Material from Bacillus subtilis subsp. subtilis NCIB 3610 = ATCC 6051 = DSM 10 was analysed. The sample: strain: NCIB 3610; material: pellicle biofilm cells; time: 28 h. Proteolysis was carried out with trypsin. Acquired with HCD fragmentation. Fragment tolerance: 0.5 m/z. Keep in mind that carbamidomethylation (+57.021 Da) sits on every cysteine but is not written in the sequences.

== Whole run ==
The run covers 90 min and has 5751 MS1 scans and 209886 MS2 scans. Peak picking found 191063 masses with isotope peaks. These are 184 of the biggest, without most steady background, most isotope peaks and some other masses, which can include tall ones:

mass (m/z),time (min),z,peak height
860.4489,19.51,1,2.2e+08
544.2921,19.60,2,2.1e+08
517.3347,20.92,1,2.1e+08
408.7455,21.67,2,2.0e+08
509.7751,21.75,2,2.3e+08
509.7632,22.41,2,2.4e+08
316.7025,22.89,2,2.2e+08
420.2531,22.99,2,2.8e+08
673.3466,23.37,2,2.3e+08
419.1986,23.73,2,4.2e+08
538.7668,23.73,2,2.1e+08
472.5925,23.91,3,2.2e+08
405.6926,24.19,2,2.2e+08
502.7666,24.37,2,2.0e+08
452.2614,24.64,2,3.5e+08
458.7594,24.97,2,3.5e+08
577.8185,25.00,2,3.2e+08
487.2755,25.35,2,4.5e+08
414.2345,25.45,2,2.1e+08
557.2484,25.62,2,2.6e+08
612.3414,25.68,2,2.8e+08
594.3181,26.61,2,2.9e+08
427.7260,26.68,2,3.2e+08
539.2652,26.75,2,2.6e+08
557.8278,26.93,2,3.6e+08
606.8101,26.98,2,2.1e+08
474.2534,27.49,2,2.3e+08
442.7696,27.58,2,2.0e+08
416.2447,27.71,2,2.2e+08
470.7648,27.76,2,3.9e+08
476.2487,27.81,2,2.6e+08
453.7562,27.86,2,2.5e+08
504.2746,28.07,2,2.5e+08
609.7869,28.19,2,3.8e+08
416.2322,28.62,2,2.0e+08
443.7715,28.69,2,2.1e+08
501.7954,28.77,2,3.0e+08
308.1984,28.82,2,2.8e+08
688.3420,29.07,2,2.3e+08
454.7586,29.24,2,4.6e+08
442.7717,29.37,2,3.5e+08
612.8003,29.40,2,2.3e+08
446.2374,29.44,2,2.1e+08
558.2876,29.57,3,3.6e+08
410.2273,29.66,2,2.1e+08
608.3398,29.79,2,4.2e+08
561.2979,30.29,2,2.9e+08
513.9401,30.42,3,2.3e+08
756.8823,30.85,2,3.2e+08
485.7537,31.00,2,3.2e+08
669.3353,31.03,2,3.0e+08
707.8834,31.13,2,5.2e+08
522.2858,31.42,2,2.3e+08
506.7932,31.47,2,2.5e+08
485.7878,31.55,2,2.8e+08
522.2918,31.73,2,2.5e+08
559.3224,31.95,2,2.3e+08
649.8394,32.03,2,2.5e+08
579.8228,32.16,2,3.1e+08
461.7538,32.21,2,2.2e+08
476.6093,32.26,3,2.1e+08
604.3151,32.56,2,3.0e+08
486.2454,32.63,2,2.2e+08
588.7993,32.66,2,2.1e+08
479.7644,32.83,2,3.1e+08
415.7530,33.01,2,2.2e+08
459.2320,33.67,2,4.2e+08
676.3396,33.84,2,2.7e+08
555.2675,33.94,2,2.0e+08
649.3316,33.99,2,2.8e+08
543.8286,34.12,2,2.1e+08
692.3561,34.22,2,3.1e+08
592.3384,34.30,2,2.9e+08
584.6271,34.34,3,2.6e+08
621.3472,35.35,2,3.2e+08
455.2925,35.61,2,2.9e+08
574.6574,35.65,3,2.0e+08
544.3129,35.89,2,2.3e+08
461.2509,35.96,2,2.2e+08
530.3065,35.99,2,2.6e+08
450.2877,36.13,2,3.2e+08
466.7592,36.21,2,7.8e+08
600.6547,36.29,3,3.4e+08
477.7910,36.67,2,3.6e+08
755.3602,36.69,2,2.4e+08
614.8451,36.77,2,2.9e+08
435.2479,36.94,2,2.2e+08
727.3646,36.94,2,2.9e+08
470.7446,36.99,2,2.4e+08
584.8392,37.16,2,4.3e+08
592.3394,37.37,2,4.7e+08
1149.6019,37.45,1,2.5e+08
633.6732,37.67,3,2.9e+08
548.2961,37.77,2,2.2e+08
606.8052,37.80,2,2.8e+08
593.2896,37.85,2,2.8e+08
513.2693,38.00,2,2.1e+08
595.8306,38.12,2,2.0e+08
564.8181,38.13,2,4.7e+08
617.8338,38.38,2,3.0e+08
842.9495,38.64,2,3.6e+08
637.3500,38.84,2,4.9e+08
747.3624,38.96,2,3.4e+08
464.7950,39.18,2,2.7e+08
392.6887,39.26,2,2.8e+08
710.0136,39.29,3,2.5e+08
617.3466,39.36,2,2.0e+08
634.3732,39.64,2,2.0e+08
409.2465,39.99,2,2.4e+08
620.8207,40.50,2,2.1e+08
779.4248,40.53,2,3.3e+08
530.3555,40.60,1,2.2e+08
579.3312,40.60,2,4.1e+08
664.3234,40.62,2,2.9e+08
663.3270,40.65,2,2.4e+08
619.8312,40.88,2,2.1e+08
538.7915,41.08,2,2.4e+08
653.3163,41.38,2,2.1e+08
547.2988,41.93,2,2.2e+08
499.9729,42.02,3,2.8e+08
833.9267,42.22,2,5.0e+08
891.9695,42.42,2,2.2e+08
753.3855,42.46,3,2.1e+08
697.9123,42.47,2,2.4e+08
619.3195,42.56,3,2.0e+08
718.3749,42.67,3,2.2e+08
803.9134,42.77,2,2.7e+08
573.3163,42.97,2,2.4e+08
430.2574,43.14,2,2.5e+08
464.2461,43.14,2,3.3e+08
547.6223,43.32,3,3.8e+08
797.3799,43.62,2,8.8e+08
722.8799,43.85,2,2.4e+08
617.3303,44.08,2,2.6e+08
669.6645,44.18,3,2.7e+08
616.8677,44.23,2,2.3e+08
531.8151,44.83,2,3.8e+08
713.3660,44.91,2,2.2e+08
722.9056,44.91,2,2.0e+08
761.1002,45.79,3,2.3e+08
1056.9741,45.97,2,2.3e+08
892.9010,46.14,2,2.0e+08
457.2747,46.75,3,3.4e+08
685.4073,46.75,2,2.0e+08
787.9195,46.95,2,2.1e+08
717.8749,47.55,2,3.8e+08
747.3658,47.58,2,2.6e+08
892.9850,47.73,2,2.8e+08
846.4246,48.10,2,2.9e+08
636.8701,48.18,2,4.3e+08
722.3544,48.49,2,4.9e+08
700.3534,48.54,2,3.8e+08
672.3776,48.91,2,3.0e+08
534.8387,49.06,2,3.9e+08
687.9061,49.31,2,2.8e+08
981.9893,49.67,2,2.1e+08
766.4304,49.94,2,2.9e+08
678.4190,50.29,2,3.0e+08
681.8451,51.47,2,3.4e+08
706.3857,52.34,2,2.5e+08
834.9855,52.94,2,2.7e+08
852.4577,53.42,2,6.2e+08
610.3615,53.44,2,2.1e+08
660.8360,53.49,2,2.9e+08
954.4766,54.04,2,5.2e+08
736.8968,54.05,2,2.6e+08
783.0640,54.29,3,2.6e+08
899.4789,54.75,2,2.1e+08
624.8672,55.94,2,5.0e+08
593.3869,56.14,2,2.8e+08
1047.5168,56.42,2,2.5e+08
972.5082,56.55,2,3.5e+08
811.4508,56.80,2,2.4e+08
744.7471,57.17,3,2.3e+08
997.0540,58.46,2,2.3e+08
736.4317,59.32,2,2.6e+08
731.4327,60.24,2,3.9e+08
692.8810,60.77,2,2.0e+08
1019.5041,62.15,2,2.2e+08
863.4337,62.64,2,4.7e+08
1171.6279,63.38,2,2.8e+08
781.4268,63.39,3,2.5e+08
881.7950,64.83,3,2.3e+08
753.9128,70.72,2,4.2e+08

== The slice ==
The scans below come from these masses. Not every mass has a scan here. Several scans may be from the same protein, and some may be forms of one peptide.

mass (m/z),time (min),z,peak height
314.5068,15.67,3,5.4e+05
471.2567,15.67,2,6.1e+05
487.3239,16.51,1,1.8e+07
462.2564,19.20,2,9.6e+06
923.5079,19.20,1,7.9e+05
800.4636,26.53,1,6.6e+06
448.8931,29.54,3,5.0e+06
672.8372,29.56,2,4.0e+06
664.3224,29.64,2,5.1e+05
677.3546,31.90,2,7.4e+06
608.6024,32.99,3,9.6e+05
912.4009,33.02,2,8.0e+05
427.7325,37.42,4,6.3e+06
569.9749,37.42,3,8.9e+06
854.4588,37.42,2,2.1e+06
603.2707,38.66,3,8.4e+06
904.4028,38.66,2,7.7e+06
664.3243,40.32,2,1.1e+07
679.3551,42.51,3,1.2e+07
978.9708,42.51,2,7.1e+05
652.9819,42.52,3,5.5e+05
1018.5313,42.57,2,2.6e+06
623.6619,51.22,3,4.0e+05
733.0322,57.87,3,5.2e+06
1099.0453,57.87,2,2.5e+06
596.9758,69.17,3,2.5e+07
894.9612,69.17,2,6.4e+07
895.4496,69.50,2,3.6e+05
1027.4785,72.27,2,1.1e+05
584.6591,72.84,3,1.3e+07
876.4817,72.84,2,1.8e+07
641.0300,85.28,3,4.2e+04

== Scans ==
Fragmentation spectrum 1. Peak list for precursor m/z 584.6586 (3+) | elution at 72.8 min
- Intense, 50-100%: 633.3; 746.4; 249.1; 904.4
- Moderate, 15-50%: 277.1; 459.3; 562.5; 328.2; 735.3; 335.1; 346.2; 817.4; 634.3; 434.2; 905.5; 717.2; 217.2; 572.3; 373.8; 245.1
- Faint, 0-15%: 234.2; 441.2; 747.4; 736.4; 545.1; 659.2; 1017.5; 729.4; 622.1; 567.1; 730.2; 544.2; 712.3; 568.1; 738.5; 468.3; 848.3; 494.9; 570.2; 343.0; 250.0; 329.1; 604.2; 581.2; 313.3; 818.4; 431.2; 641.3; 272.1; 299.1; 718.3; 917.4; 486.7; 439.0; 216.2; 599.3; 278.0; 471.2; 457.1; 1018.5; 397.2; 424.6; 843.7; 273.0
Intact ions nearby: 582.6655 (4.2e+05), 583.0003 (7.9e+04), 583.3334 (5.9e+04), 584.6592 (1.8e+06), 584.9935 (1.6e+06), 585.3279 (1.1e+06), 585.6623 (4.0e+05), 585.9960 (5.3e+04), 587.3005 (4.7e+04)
Peak identities: y2 234.2 | y3 335.1 | y4 434.2 | y5 562.5 | y6 633.3 | y7 746.4 | y7++ 373.8 | y8 817.4 | y9 904.4 | y10 1017.5 | y14++ 738.5 | b2 277.1 | b5 622.1 | b6 735.3 | b7 848.3 | b8++ 468.3 | b5-H2O 604.2 | b6-H2O 717.2 | b8-H2O 917.4 | b8-H2O++ 459.3 | b9-H2O++ 494.9 | a2 249.1 | a3 346.2 | y7-NH3 or y14-H2O++ 729.4 | y6 13C 634.3 | b6-H2O 13C 718.3 | b6 13C 736.4 | y7 13C 747.4 | y8 13C 818.4 | y9 13C 905.5 | y10 13C 1018.5
Proposed peptides:
- FEPFTLLSALAQVTSK | 99%
From: N-acetyl-S-(2-succino)cysteine monooxygenase (scmK, P54950)

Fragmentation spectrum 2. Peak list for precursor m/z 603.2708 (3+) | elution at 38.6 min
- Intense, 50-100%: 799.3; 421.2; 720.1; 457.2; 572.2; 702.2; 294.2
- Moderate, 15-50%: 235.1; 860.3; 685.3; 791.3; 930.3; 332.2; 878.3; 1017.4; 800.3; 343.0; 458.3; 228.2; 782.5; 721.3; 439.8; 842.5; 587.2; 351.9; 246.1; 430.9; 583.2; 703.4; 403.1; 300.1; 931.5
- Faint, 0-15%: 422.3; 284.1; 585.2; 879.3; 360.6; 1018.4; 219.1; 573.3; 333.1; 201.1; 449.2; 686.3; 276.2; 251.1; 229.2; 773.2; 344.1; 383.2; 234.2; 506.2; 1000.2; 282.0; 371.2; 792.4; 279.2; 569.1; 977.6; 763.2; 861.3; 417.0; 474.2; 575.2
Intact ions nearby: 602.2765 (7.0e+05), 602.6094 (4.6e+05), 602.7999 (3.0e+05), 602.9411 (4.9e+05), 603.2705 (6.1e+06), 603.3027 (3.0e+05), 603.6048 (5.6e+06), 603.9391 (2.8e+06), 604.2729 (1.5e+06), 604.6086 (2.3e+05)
Peak identities: y2 294.2 | y3 457.2 | y4 572.2 | y5 685.3 | y6 799.3 | y7 930.3 | y8 1017.4 | b2 235.1 | b4 421.2 | b7 720.1 | b7++ 360.6 | b8 791.3 | b9 878.3 | b9++ 439.8 | b4-H2O 403.1 | b6-H2O 587.2 | b7-H2O 702.2 | b9-H2O 860.3 | b4 13C 422.3 | y4 13C 573.3 | y5 13C 686.3 | b7-H2O 13C 703.4 | b7 13C 721.3 | b8 13C 792.4 | y6 13C 800.3 | b9-H2O 13C 861.3 | b9 13C 879.3 | y7 13C 931.5 | y8 13C 1018.4
Proposed peptides:
- HPDAPSDASMNLDYFK | 99%
From: N-acetyl-S-(2-succino)cysteine monooxygenase (scmK, P54950)

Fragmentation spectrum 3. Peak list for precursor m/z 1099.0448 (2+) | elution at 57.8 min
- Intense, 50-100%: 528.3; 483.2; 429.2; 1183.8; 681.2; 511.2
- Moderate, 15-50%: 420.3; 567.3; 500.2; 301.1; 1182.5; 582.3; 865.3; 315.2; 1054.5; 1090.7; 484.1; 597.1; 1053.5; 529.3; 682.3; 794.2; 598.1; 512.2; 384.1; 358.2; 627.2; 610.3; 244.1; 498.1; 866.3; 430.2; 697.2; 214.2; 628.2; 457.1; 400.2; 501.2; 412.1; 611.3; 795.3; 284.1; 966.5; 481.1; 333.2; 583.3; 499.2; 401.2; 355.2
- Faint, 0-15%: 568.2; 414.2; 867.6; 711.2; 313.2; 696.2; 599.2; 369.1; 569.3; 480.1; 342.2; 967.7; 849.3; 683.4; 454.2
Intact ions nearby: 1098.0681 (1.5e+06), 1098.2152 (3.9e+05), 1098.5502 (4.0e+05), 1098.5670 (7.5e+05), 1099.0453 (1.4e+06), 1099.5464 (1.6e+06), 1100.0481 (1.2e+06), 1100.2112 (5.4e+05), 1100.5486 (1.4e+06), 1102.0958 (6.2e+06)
Peak identities: y3 333.2 | y4 420.3 | y5 567.3 | y6 681.2 | y8 865.3 | y9 966.5 | y10 1053.5 | y11 1182.5 | b3 315.2 | b4 429.2 | b5 528.3 | b6 627.2 | b4-NH3 412.1 | b5-NH3 511.2 | b6-NH3 610.3 | a5 500.2 | b4 13C 430.2 | b5 13C 529.3 | y5 13C 568.2 | y6 13C 682.3 | y8 13C 866.3
Proposed peptides:
- AGWNVVTSSIESTALNFSGEK | 99%
From: N-acetyl-S-(2-succino)cysteine monooxygenase (scmK, P54950)

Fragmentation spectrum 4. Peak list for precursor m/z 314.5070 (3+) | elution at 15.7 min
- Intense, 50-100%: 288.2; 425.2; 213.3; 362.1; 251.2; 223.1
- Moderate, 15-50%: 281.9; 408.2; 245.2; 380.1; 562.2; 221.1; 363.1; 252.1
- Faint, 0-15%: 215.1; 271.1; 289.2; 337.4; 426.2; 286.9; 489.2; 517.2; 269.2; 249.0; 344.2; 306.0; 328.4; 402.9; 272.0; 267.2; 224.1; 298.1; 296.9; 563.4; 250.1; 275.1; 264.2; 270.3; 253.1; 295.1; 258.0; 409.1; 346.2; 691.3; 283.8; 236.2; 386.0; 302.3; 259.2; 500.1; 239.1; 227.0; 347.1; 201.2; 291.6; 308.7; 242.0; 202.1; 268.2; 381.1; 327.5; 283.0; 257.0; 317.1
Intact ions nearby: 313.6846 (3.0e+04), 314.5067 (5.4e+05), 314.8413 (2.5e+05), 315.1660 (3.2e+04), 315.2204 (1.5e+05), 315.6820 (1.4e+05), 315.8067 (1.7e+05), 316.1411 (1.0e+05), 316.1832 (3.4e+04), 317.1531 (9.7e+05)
Peak identities: y2 288.2 | y3 425.2 | y3++ 213.3 | y4 562.2 | y4++ 281.9 | y5 691.3 | y5++ 346.2 | b2 251.2 | b3 380.1 | b4 517.2 | y2-NH3 271.1 | y3-NH3 408.2 | b3-H2O 362.1 | a2 223.1 | b3-H2O 13C 363.1 | b3 13C 381.1 | y3-NH3 13C 409.1 | y3 13C 426.2 | y4 13C 563.4
Proposed peptides:
- HLEHHLR | 99%
From: N-acetyl-S-(2-succino)cysteine monooxygenase (scmK, P54950)

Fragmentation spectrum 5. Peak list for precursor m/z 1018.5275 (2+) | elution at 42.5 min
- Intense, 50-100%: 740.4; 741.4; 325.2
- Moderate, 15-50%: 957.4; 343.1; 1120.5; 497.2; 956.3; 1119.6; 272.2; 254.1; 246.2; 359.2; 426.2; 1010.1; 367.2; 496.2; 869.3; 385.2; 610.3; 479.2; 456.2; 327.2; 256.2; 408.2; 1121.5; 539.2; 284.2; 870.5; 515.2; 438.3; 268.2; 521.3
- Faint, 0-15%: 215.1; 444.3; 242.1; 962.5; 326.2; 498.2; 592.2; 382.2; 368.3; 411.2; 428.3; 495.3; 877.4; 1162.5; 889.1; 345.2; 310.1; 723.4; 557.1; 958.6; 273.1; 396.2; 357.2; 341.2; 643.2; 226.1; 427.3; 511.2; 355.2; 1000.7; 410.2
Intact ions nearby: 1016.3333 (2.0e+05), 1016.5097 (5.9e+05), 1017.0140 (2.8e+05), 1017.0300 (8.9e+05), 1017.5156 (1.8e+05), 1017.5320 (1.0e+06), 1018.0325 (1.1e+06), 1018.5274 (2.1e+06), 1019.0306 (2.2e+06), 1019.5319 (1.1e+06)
Peak identities: y2 246.2 | y3 359.2 | y4 496.2 | y5 643.2 | y6 740.4 | y7 869.3 | y8 956.3 | y9 1119.6 | b3 284.2 | b4 385.2 | b5 456.2 | b6 557.1 | y3-H2O 341.2 | y4-NH3 479.2 | b4-H2O 367.2 | b5-H2O 438.3 | b6-H2O 539.2 | b7-H2O 610.3 | a3 256.2 | a4 357.2 | a5 428.3
Proposed peptides:
- IGLTATASTTYSEPFHIAR | 99%
From: N-acetyl-S-(2-succino)cysteine monooxygenase (scmK, P54950)

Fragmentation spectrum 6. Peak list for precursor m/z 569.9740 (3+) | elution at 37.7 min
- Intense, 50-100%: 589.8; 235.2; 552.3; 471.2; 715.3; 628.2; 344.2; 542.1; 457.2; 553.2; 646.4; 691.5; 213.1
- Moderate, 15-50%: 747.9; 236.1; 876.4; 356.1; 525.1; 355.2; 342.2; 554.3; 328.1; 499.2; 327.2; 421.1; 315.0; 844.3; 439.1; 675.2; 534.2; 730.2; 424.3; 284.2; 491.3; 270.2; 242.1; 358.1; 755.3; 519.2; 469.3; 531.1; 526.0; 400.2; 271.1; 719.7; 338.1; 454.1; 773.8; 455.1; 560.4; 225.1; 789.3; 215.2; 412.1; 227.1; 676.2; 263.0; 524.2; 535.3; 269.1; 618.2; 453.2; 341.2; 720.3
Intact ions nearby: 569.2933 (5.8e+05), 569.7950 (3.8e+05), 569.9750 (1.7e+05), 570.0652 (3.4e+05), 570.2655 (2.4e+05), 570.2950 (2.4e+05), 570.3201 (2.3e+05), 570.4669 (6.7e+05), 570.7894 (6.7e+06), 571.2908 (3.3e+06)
Peak identities: y4 519.2 | y5 618.2 | y6 755.3 | y11++ 589.8 | y12++ 646.4 | y13++ 720.3 | b3 270.2 | b13+++ 421.1 | a3 242.1
Proposed peptides:
- LGVFLAGTGHHVASWR | 99%
From: N-acetyl-S-(2-succino)cysteine monooxygenase (scmK, P54950)

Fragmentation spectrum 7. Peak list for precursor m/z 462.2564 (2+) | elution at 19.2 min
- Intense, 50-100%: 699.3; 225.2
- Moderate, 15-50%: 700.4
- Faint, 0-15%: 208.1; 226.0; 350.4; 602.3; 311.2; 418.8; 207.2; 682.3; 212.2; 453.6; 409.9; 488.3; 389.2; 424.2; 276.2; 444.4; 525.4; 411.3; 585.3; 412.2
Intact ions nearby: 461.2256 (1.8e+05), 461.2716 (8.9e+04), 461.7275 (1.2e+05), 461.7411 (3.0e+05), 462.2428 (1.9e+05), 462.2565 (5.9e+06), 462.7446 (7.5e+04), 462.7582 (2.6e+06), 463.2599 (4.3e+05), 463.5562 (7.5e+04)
Peak identities: y3 389.2 | y5 602.3 | y6 699.3 | y6++ 350.4 | y7++ 418.8 | b2 225.2 | y6-NH3 682.3 | b2-H2O 207.2 | b2-NH3 208.1 | y6 13C 700.4
Proposed peptides:
- SHPNVLTR | 99%
From: N-acetyl-S-(2-succino)cysteine monooxygenase (scmK, P54950)

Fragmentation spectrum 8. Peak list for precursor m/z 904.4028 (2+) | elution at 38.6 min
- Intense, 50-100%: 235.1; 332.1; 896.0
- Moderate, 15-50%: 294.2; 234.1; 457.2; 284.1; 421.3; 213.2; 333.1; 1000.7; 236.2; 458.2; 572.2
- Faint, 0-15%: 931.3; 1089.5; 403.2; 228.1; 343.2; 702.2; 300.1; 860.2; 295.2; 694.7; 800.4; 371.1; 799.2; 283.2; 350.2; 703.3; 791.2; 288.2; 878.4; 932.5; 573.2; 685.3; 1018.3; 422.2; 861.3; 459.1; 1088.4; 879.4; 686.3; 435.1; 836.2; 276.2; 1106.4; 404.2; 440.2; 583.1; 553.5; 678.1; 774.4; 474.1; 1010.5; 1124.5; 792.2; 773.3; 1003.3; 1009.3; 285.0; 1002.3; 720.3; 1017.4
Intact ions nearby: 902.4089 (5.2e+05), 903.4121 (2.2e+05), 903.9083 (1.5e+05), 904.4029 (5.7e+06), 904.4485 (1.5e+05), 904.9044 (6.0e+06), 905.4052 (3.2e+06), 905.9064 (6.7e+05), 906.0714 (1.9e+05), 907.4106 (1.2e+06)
The same neutral mass as scan 2, in a different charge state and at about the same time. Shared peaks include scan 2's b8, b9, y2, y3, y4, y5, y6 and y8.
Peak identities: y2 294.2 | y3 457.2 | y4 572.2 | y5 685.3 | y6 799.2 | y8 1017.4 | y9 1088.4 | y12++ 694.7 | b2 235.1 | b3 350.2 | b4 421.3 | b7 720.3 | b8 791.2 | b9 878.4 | b10 1009.3 | y2-H2O 276.2 | y3-NH3 440.2 | b3-H2O 332.1 | b4-H2O 403.2 | b7-H2O 702.2 | b8-H2O 773.3 | b9-H2O 860.2 | b11-NH3 1106.4 | b4 13C 422.2 | y4 13C 573.2 | b8 13C 792.2
Proposed peptides:
- HPDAPSDASMNLDYFK | 99%
From: N-acetyl-S-(2-succino)cysteine monooxygenase (scmK, P54950)

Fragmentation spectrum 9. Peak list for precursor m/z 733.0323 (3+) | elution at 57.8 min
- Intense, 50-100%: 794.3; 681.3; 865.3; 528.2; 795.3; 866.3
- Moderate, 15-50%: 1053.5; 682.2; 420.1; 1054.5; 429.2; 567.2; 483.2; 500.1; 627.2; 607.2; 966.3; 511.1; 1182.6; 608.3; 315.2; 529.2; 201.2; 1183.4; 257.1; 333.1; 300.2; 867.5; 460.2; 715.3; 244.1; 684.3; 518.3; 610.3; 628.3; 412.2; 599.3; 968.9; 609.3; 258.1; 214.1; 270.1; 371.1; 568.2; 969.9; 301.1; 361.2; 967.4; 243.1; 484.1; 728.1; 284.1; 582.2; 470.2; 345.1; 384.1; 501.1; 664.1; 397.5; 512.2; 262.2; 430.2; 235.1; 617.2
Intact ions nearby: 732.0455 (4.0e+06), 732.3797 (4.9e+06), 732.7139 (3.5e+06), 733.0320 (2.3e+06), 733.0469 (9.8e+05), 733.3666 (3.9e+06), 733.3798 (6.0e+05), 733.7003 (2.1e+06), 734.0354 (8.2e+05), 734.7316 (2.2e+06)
Same neutral mass as scan 3, in a different charge state and at about the same time. Recurring here: that scan's y3, y4, y5, y6, y8, y9, y10 and y11.
Peak identities: y3 333.1 | y4 420.1 | y5 567.2 | y5++ 284.1 | y6 681.3 | y7 794.3 | y8 865.3 | y9 966.3 | y10 1053.5 | y11 1182.6 | b3 315.2 | b4 429.2 | b5 528.2 | b6 627.2 | b7 728.1 | b4-NH3 412.2 | b6-NH3 610.3 | b12-H2O++ 607.2 | a6 599.3 | b4 13C 430.2 | b5 13C 529.2 | y5 13C 568.2 | y6 13C 682.2 | y7 13C 795.3 | y9 13C 967.4 | y11 13C 1183.4
Proposed peptides:
- AGWNVVTSSIESTALNFSGEK | 99%
From: N-acetyl-S-(2-succino)cysteine monooxygenase (scmK, P54950)

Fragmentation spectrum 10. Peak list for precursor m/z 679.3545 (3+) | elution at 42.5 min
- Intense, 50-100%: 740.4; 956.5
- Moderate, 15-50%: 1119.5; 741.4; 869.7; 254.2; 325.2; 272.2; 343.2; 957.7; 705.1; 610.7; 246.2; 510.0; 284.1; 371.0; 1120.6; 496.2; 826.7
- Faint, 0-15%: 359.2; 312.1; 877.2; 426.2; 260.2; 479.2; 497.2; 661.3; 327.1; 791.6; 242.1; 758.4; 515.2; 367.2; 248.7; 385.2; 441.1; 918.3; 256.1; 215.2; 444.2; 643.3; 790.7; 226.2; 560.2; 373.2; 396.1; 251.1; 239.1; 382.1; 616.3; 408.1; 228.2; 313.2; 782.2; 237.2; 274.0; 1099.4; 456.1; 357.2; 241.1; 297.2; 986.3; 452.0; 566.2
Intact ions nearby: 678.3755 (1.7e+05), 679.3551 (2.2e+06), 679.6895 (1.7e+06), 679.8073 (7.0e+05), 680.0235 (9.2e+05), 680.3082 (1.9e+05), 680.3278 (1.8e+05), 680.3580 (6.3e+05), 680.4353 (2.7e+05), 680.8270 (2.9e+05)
Same neutral mass as scan 5, at another charge and at about the same time. Recurring here: that scan's b5, y2, y3, y4, y5, y6, y8 and y9.
Peak identities: y2 246.2 | y3 359.2 | y4 496.2 | y4++ 248.7 | y5 643.3 | y6 740.4 | y8 956.5 | y9 1119.5 | y9++ 560.2 | y10++ 610.7 | y11++ 661.3 | y12++ 705.1 | y15++ 826.7 | y16++ 877.2 | b3 284.1 | b4 385.2 | b5 456.1 | y2-H2O 228.2 | b4-H2O 367.2 | a4 357.2 | y6 13C 741.4 | y9 13C 1120.6
Proposed peptides:
- IGLTATASTTYSEPFHIAR | 99%
From: N-acetyl-S-(2-succino)cysteine monooxygenase (scmK, P54950)

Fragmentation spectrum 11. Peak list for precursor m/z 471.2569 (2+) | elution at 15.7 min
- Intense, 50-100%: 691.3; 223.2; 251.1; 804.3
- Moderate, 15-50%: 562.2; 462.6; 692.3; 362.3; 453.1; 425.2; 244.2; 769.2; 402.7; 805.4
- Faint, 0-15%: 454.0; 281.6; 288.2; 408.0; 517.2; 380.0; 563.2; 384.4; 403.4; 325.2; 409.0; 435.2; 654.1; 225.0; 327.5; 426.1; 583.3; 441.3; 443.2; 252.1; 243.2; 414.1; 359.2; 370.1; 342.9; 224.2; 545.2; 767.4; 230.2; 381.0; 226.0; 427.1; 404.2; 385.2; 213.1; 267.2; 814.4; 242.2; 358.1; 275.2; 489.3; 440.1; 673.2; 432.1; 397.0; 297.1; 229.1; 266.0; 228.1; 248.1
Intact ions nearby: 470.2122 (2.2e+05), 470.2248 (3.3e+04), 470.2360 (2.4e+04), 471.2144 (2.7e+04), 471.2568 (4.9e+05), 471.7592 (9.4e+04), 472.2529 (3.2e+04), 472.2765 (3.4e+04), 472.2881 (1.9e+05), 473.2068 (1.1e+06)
Same neutral mass as scan 4, at another charge and at about the same time. The peaks in common include that scan's b2, b3, b4, y2, y3, y4, y4++ and y5.
Peak identities: y2 288.2 | y3 425.2 | y4 562.2 | y4++ 281.6 | y5 691.3 | y6 804.3 | y6++ 402.7 | b2 251.1 | b3 380.0 | b4 517.2 | b6 767.4 | b6++ 384.4 | y4-NH3 545.2 | y5-H2O 673.2 | a2 223.2 | precursor-H2O++ 462.6 | y3 13C 426.1 | y4 13C 563.2 | y5 13C 692.3 | y6 13C 805.4
Proposed peptides:
- HLEHHLR | 99%
From: N-acetyl-S-(2-succino)cysteine monooxygenase (scmK, P54950)

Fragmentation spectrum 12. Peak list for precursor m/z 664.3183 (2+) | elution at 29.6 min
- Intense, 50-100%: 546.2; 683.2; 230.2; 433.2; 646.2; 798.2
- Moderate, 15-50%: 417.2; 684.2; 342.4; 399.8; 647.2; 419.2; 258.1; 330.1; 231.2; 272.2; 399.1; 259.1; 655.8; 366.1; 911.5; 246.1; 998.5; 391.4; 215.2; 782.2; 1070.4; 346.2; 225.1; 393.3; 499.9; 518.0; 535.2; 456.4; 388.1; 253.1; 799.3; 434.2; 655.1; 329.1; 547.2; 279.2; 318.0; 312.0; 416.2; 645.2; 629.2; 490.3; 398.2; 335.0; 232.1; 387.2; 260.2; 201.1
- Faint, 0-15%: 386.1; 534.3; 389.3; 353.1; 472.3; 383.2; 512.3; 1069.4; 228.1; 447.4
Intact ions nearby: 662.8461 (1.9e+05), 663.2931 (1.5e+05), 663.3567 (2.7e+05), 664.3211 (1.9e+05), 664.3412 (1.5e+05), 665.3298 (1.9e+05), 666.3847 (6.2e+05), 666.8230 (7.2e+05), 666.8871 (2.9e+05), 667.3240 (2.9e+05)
Peak identities: y3 346.2 | y4 433.2 | y5 546.2 | y6 683.2 | y6++ 342.4 | y7 798.2 | y7++ 399.8 | y8 911.5 | y8++ 456.4 | y9 998.5 | y9++ 499.9 | y10 1069.4 | b3 330.1 | b4 417.2 | b6 645.2 | b7 782.2 | y3-NH3 329.1 | y4-NH3 416.2 | b3-H2O 312.0 | b4-H2O 399.1 | b5-H2O 512.3 | y4 13C 434.2 | y5 13C 547.2 | y6 13C 684.2 | y7 13C 799.3
Proposed peptides:
- [Gln->pyro-Glu]-QFASLDHLSNGR | 90%
From: N-acetyl-S-(2-succino)cysteine monooxygenase (scmK, P54950)

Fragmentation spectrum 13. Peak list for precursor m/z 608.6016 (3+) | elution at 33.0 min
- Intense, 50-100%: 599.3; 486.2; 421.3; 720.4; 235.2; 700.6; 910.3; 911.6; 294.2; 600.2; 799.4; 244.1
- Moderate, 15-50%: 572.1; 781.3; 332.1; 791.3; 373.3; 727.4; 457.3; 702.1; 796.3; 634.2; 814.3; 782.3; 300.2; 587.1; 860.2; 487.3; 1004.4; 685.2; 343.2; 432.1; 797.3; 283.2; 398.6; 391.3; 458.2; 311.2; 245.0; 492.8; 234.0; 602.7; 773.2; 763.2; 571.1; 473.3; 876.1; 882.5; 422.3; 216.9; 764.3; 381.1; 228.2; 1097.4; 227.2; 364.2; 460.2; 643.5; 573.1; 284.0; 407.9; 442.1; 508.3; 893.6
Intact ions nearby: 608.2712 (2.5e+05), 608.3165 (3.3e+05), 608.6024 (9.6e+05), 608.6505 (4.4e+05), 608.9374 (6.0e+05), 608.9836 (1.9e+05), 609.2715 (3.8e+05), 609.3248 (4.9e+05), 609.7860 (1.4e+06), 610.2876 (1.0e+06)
Relative to scan 8, the neutral mass is about 15.99 Da heavier. Recurring here: that scan's b2, b4, b7, b8, y2, y3 and y6.
Peak identities: y2 294.2 | y3 457.3 | y5++ 343.2 | y6 799.4 | b2 235.2 | b4 421.3 | b7 720.4 | b8 791.3 | y8-H2O++ 508.3 | b3-H2O 332.1 | precursor-H2O+++ 602.7 | b4 13C 422.3
Proposed peptides:
- HPDAPSDASM[Oxidation]NLDYFK | 99%
From: N-acetyl-S-(2-succino)cysteine monooxygenase (scmK, P54950)

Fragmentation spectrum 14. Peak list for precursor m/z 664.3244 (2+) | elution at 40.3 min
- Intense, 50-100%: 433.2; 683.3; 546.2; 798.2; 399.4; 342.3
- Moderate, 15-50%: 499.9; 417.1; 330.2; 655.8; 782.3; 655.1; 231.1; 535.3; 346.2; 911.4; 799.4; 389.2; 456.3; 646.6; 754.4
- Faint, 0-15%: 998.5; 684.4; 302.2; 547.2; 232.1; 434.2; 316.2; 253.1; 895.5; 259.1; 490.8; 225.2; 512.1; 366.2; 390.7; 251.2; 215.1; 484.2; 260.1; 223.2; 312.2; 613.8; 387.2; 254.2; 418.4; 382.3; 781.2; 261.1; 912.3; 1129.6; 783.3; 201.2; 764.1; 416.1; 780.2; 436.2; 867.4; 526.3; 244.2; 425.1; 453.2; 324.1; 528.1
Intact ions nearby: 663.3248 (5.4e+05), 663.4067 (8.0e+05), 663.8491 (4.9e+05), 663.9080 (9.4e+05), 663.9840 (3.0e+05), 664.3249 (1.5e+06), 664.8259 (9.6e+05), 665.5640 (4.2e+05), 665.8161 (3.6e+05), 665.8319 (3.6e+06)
The same precursor as scan 12, but 11 min later. Recurring here: that scan's y6, y6++, y7, y7++, y8, y8++, y9 and y9++.
Peak identities: y2 232.1 | y3 346.2 | y4 433.2 | y5 546.2 | y6 683.3 | y6++ 342.3 | y7 798.2 | y7++ 399.4 | y8 911.4 | y8++ 456.3 | y9 998.5 | y9++ 499.9 | y10++ 535.3 | b2 259.1 | b3 330.2 | b4 417.1 | b7 782.3 | b8 895.5 | y2-NH3 215.1 | y4-NH3 416.1 | y7-H2O 780.2 | y10-H2O++ 526.3 | b3-H2O 312.2 | b5-H2O 512.1 | a2 231.1 | a3 302.2 | a4 389.2 | a8 867.4 | precursor-H2O++ 655.1 | y4 13C 434.2 | y5 13C 547.2 | y6 13C 684.4 | b7 13C 783.3 | y7 13C 799.4 | y8 13C 912.3
Proposed peptides:
- [Gln->pyro-Glu]-QFASLDHLSNGR | 99%
From: N-acetyl-S-(2-succino)cysteine monooxygenase (scmK, P54950)

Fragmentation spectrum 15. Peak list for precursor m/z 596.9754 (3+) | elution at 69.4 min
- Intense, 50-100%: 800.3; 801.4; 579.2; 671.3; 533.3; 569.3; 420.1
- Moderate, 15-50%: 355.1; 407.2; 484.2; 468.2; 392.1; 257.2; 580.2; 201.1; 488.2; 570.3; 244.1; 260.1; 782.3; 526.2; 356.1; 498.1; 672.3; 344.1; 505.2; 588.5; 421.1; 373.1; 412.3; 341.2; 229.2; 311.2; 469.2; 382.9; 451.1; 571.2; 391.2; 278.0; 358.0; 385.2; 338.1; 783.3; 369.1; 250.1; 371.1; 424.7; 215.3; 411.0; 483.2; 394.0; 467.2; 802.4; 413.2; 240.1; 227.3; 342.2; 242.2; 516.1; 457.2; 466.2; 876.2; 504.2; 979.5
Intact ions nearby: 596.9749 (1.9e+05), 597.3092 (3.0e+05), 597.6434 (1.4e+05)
Peak identities: y2 260.1 | y3 407.2 | y4 570.3 | y5 671.3 | y6 800.3 | y7++ 457.2 | b3 257.2 | b4 420.1 | b5 533.3 | y2-H2O 242.2 | a3 229.2 | a5 505.2 | y5 13C 672.3
Proposed peptides:
- AANYLLDDIETYFLK | 99%
From: Probable siderophore-binding lipoprotein YfiY (yfiY, O31567)

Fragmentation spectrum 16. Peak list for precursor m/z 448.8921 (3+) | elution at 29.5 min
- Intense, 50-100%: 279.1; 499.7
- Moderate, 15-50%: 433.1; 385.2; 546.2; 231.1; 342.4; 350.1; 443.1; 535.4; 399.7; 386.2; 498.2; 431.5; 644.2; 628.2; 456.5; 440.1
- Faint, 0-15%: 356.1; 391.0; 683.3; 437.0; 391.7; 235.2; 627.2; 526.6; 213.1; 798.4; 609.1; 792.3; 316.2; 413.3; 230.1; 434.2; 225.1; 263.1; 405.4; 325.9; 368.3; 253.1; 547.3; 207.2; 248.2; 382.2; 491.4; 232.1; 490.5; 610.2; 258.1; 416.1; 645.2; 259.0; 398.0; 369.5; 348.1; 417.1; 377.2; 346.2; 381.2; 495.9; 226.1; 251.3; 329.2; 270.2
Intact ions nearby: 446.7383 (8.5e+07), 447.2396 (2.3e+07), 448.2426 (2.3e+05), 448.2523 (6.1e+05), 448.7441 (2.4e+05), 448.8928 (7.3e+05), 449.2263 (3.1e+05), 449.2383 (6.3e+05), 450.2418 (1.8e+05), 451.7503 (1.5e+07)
Compared with scan 14, this peptide measures about 17.02 Da heavier. Recurring here: that scan's y4, y5, y6, y6++, y7, y7++, y9++ and y10++.
Peak identities: y3 346.2 | y4 433.1 | y5 546.2 | y6 683.3 | y6++ 342.4 | y7 798.4 | y7++ 399.7 | y9++ 499.7 | y10++ 535.4 | y11++ 609.1 | b2-H2O 258.1 | a2 248.2 | y8++ or b8++ 456.5 | precursor-H2O+++ 443.1
Proposed peptides:
- QFASLDHLSNGR | 99%
From: N-acetyl-S-(2-succino)cysteine monooxygenase (scmK, P54950)

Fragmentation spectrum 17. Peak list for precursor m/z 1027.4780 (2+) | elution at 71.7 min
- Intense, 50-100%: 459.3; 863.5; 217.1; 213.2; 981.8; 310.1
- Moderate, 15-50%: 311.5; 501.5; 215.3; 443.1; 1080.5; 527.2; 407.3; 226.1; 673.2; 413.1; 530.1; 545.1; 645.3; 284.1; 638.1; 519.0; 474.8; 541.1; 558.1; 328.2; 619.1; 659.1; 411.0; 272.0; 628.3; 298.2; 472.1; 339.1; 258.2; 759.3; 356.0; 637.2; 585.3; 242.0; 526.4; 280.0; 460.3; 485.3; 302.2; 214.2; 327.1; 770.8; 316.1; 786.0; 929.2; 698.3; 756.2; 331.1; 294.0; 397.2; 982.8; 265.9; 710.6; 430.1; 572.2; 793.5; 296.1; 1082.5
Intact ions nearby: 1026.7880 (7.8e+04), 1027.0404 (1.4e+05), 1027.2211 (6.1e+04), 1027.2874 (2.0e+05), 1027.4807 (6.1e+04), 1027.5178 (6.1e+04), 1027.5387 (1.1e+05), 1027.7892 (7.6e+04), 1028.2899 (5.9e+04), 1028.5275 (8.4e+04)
Peak identities: y2 310.1 | y3 411.0 | y4 558.1 | y8 1080.5 | b2 217.1 | b6 673.2 | a3 302.2
Proposed peptides:
- ESIPDMDADVLFYFTYK | 90%
From: Probable siderophore-binding lipoprotein YfiY (yfiY, O31567)

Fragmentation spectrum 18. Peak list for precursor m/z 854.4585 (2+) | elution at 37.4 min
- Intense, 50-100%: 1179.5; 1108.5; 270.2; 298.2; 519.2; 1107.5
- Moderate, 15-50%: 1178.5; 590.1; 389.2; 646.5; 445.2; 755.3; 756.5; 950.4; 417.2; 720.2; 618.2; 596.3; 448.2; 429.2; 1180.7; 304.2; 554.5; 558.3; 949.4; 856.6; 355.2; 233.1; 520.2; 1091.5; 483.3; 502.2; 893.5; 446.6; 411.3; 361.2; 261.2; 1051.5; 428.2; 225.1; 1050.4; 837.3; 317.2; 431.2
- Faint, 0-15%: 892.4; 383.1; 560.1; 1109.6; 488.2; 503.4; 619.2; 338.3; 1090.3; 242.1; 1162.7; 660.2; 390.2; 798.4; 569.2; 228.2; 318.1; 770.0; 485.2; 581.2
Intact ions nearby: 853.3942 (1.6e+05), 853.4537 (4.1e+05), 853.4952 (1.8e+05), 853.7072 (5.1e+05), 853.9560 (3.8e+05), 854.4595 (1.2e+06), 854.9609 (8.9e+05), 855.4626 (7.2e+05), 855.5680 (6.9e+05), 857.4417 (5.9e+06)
The same neutral mass as scan 6, in a different charge state and at about the same time. The peaks in common include scan 6's b3, y4, y5, y6, y11++ and y12++.
Peak identities: y2 361.2 | y3 448.2 | y4 519.2 | y5 618.2 | y6 755.3 | y7 892.4 | y8 949.4 | y9 1050.4 | y10 1107.5 | y10++ 554.5 | y11 1178.5 | y11++ 590.1 | y12++ 646.5 | b3 270.2 | b4 417.2 | b9-H2O 798.4 | a3 242.1 | a4 389.2 | a5 or y4-NH3 502.2 | y4 13C 520.2 | y5 13C 619.2
Proposed peptides:
- LGVFLAGTGHHVASWR | 99%
From: N-acetyl-S-(2-succino)cysteine monooxygenase (scmK, P54950)

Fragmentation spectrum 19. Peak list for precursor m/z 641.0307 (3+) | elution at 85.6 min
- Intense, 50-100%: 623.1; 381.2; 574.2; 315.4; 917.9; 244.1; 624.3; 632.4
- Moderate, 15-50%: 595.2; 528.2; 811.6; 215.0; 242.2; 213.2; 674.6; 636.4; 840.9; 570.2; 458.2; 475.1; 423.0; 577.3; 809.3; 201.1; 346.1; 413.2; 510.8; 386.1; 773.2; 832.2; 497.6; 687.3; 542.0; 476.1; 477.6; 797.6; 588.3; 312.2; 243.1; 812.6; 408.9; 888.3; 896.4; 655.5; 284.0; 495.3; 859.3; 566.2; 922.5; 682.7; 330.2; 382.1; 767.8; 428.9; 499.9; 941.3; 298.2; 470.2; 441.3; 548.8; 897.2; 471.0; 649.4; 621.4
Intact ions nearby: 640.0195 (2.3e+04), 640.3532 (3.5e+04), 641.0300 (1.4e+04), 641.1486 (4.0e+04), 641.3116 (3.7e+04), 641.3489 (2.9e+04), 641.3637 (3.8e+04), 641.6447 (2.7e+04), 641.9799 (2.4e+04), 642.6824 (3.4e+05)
Peak identities: y10++ 528.2 | y13++ 682.7 | y17++ 917.9 | b2 244.1 | b15++ 767.8
Proposed peptides:
- SRQGEPVILQAGLSPRGR | 45%
- something unlisted | 55%
From: a variant or close relative of N-acetyl-S-(2-succino)cysteine monooxygenase (scmK, P54950), if the peptide is right

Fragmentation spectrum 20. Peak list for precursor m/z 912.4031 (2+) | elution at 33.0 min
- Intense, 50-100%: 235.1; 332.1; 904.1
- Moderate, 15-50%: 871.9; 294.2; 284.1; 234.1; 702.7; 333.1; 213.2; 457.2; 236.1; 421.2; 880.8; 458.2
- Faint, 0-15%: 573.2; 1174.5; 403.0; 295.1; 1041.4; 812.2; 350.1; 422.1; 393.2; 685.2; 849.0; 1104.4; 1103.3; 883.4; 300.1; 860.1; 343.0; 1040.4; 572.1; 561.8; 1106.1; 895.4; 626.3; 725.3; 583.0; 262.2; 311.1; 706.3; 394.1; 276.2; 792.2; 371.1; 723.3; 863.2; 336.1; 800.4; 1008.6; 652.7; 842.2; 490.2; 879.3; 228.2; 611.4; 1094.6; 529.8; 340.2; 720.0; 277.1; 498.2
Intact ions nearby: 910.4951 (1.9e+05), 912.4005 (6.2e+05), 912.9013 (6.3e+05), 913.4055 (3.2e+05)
Same neutral mass as scan 13, at another charge and at about the same time. The peaks in common include that scan's b2, b4, y2 and y3.
Peak identities: y2 294.2 | y3 457.2 | y4 572.1 | y9 1104.4 | y12++ 702.7 | b2 235.1 | b3 350.1 | b4 421.2 | y2-H2O 276.2 | b3-H2O 332.1 | b4-H2O 403.0 | a4 393.2 | a5 490.2
Proposed peptides:
- HPDAPSDASM[Oxidation]NLDYFK | 99%
From: N-acetyl-S-(2-succino)cysteine monooxygenase (scmK, P54950)

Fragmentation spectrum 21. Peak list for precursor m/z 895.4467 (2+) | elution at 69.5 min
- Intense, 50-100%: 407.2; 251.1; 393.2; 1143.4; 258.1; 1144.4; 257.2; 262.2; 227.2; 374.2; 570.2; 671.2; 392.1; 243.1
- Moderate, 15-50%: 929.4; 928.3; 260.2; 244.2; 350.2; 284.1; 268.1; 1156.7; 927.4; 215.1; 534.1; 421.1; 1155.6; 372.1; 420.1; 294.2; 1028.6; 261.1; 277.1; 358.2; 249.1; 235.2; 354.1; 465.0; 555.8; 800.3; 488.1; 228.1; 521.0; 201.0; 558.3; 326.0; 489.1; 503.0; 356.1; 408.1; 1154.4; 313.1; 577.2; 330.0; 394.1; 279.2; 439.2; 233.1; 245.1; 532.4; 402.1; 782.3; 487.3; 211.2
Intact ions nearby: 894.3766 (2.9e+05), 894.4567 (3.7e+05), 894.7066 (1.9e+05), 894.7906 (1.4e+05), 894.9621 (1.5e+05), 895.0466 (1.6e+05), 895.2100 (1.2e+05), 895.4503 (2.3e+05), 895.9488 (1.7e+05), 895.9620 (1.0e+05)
Against scan 15, the neutral mass is about 0.97 Da heavier. The peaks in common include scan 15's y2, y3, y4, y5 and y6.
Peak identities: y2 260.2 | y3 407.2 | y4 570.2 | y5 671.2 | y6 800.3 | y8 1028.6 | y9 1143.4 | b3 258.1 | b4 421.1 | b5 534.1 | y6-H2O 782.3 | y3 13C 408.1 | y9 13C 1144.4
Proposed peptides:
- AAN[Deamidated]YLLDDIETYFLK | 90%
From: Probable siderophore-binding lipoprotein YfiY (yfiY, O31567)

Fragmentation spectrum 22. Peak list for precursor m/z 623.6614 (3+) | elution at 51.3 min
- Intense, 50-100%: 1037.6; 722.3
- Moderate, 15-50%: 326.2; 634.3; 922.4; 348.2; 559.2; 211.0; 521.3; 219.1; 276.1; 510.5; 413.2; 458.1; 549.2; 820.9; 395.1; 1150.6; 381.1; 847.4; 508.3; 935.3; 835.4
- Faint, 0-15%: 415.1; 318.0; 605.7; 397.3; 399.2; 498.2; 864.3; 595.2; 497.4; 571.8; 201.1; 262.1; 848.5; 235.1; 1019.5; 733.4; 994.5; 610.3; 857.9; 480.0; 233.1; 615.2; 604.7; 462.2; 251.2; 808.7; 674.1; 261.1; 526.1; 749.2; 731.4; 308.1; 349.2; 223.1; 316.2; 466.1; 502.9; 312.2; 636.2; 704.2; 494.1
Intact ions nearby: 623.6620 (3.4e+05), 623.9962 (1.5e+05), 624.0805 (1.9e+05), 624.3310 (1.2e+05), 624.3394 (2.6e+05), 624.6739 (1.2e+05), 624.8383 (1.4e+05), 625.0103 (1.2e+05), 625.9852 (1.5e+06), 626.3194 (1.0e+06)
Peak identities: y4 462.2 | y5 549.2 | y7 749.2 | y8 864.3 | y9 935.3 | b6 674.1 | b9++ 502.9 | b13++ 704.2 | b9-H2O++ 494.1 | y16+++ or b11++ 604.7
Proposed peptides:
- GKLDM[Oxidation]LFLADSLSIDSK | 90%
From: N-acetyl-S-(2-succino)cysteine monooxygenase (scmK, P54950)

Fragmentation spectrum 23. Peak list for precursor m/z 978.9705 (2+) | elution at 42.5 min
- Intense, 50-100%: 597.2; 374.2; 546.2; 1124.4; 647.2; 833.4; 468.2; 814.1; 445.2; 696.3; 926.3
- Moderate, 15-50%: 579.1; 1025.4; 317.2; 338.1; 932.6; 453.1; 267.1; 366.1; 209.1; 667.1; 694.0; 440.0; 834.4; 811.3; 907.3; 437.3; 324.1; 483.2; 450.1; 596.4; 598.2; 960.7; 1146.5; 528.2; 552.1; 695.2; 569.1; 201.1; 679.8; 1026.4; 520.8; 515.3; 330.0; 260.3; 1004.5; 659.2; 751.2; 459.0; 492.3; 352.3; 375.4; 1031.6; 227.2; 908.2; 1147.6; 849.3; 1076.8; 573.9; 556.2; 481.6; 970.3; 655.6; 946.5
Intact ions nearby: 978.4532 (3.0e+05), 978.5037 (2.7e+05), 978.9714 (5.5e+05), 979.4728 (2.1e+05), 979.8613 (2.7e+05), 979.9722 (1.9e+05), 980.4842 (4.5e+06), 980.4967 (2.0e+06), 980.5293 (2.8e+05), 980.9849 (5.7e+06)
Peak identities: y2 260.3 | y3 317.2 | y4 374.2 | y5 445.2 | y6 546.2 | y8 833.4 | y9 932.6 | y10 1031.6 | y11 1146.5 | y11++ 573.9 | y15++ 814.1 | b5 468.2 | b6 597.2 | b7 696.3 | b8 811.3 | b9 926.3 | b10 1025.4 | b11 1124.4 | b5-H2O 450.1 | b6-H2O 579.1 | a6 569.1 | y16++ or b17++ 849.3 | y4 13C 375.4 | b6 13C 598.2 | y8 13C 834.4 | b10 13C 1026.4 | y11 13C 1147.6
Proposed peptides:
- SGN[Deamidated]AHEVDDVVWTTAGGIK | 90%
From: Probable siderophore-binding lipoprotein YfiY (yfiY, O31567)

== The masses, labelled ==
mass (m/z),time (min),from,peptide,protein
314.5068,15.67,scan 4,HLEHHLR,scmK
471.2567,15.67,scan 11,HLEHHLR,scmK
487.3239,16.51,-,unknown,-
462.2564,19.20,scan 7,SHPNVLTR,scmK
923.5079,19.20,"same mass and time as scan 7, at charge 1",SHPNVLTR,scmK
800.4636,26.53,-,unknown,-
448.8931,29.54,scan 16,QFASLDHLSNGR,scmK
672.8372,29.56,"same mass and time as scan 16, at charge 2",QFASLDHLSNGR,scmK
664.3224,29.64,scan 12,[Gln->pyro-Glu]-QFASLDHLSNGR,scmK
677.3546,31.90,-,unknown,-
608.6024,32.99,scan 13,HPDAPSDASM[Oxidation]NLDYFK,scmK
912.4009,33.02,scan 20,HPDAPSDASM[Oxidation]NLDYFK,scmK
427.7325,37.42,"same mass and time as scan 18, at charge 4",LGVFLAGTGHHVASWR,scmK
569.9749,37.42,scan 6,LGVFLAGTGHHVASWR,scmK
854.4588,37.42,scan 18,LGVFLAGTGHHVASWR,scmK
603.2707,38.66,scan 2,HPDAPSDASMNLDYFK,scmK
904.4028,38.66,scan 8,HPDAPSDASMNLDYFK,scmK
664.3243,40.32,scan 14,[Gln->pyro-Glu]-QFASLDHLSNGR,scmK
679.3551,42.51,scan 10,IGLTATASTTYSEPFHIAR,scmK
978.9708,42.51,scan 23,SGN[Deamidated]AHEVDDVVWTTAGGIK,yfiY
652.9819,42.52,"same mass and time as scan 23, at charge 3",SGN[Deamidated]AHEVDDVVWTTAGGIK,yfiY
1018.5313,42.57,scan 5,IGLTATASTTYSEPFHIAR,scmK
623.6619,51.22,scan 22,GKLDM[Oxidation]LFLADSLSIDSK,scmK
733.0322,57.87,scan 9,AGWNVVTSSIESTALNFSGEK,scmK
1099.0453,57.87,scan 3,AGWNVVTSSIESTALNFSGEK,scmK
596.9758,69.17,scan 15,AANYLLDDIETYFLK,yfiY
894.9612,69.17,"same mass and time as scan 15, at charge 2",AANYLLDDIETYFLK,yfiY
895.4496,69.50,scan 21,AAN[Deamidated]YLLDDIETYFLK,yfiY
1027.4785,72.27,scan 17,ESIPDMDADVLFYFTYK,yfiY
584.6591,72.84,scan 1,FEPFTLLSALAQVTSK,scmK
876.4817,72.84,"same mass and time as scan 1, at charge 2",FEPFTLLSALAQVTSK,scmK
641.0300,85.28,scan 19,SRQGEPVILQAGLSPRGR (only a guess),"a variant or close relative of scmK, if the peptide is right"

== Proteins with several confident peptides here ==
- Scans 1, 2, 3, 4, 5, 6, 7, 8, 9, 10, 11, 12, 13, 14, 16, 18, 20 and 22: 9 peptides of N-acetyl-S-(2-succino)cysteine monooxygenase (scmK, P54950). These scans cover residues 10-41 and 50-149 of its 441 residues. Scan 19 may belong here too.
- Scans 15, 17, 21 and 23: 3 peptides of Probable siderophore-binding lipoprotein YfiY (yfiY, O31567). These scans cover residues 246-262 and 290-323 of its 325 residues.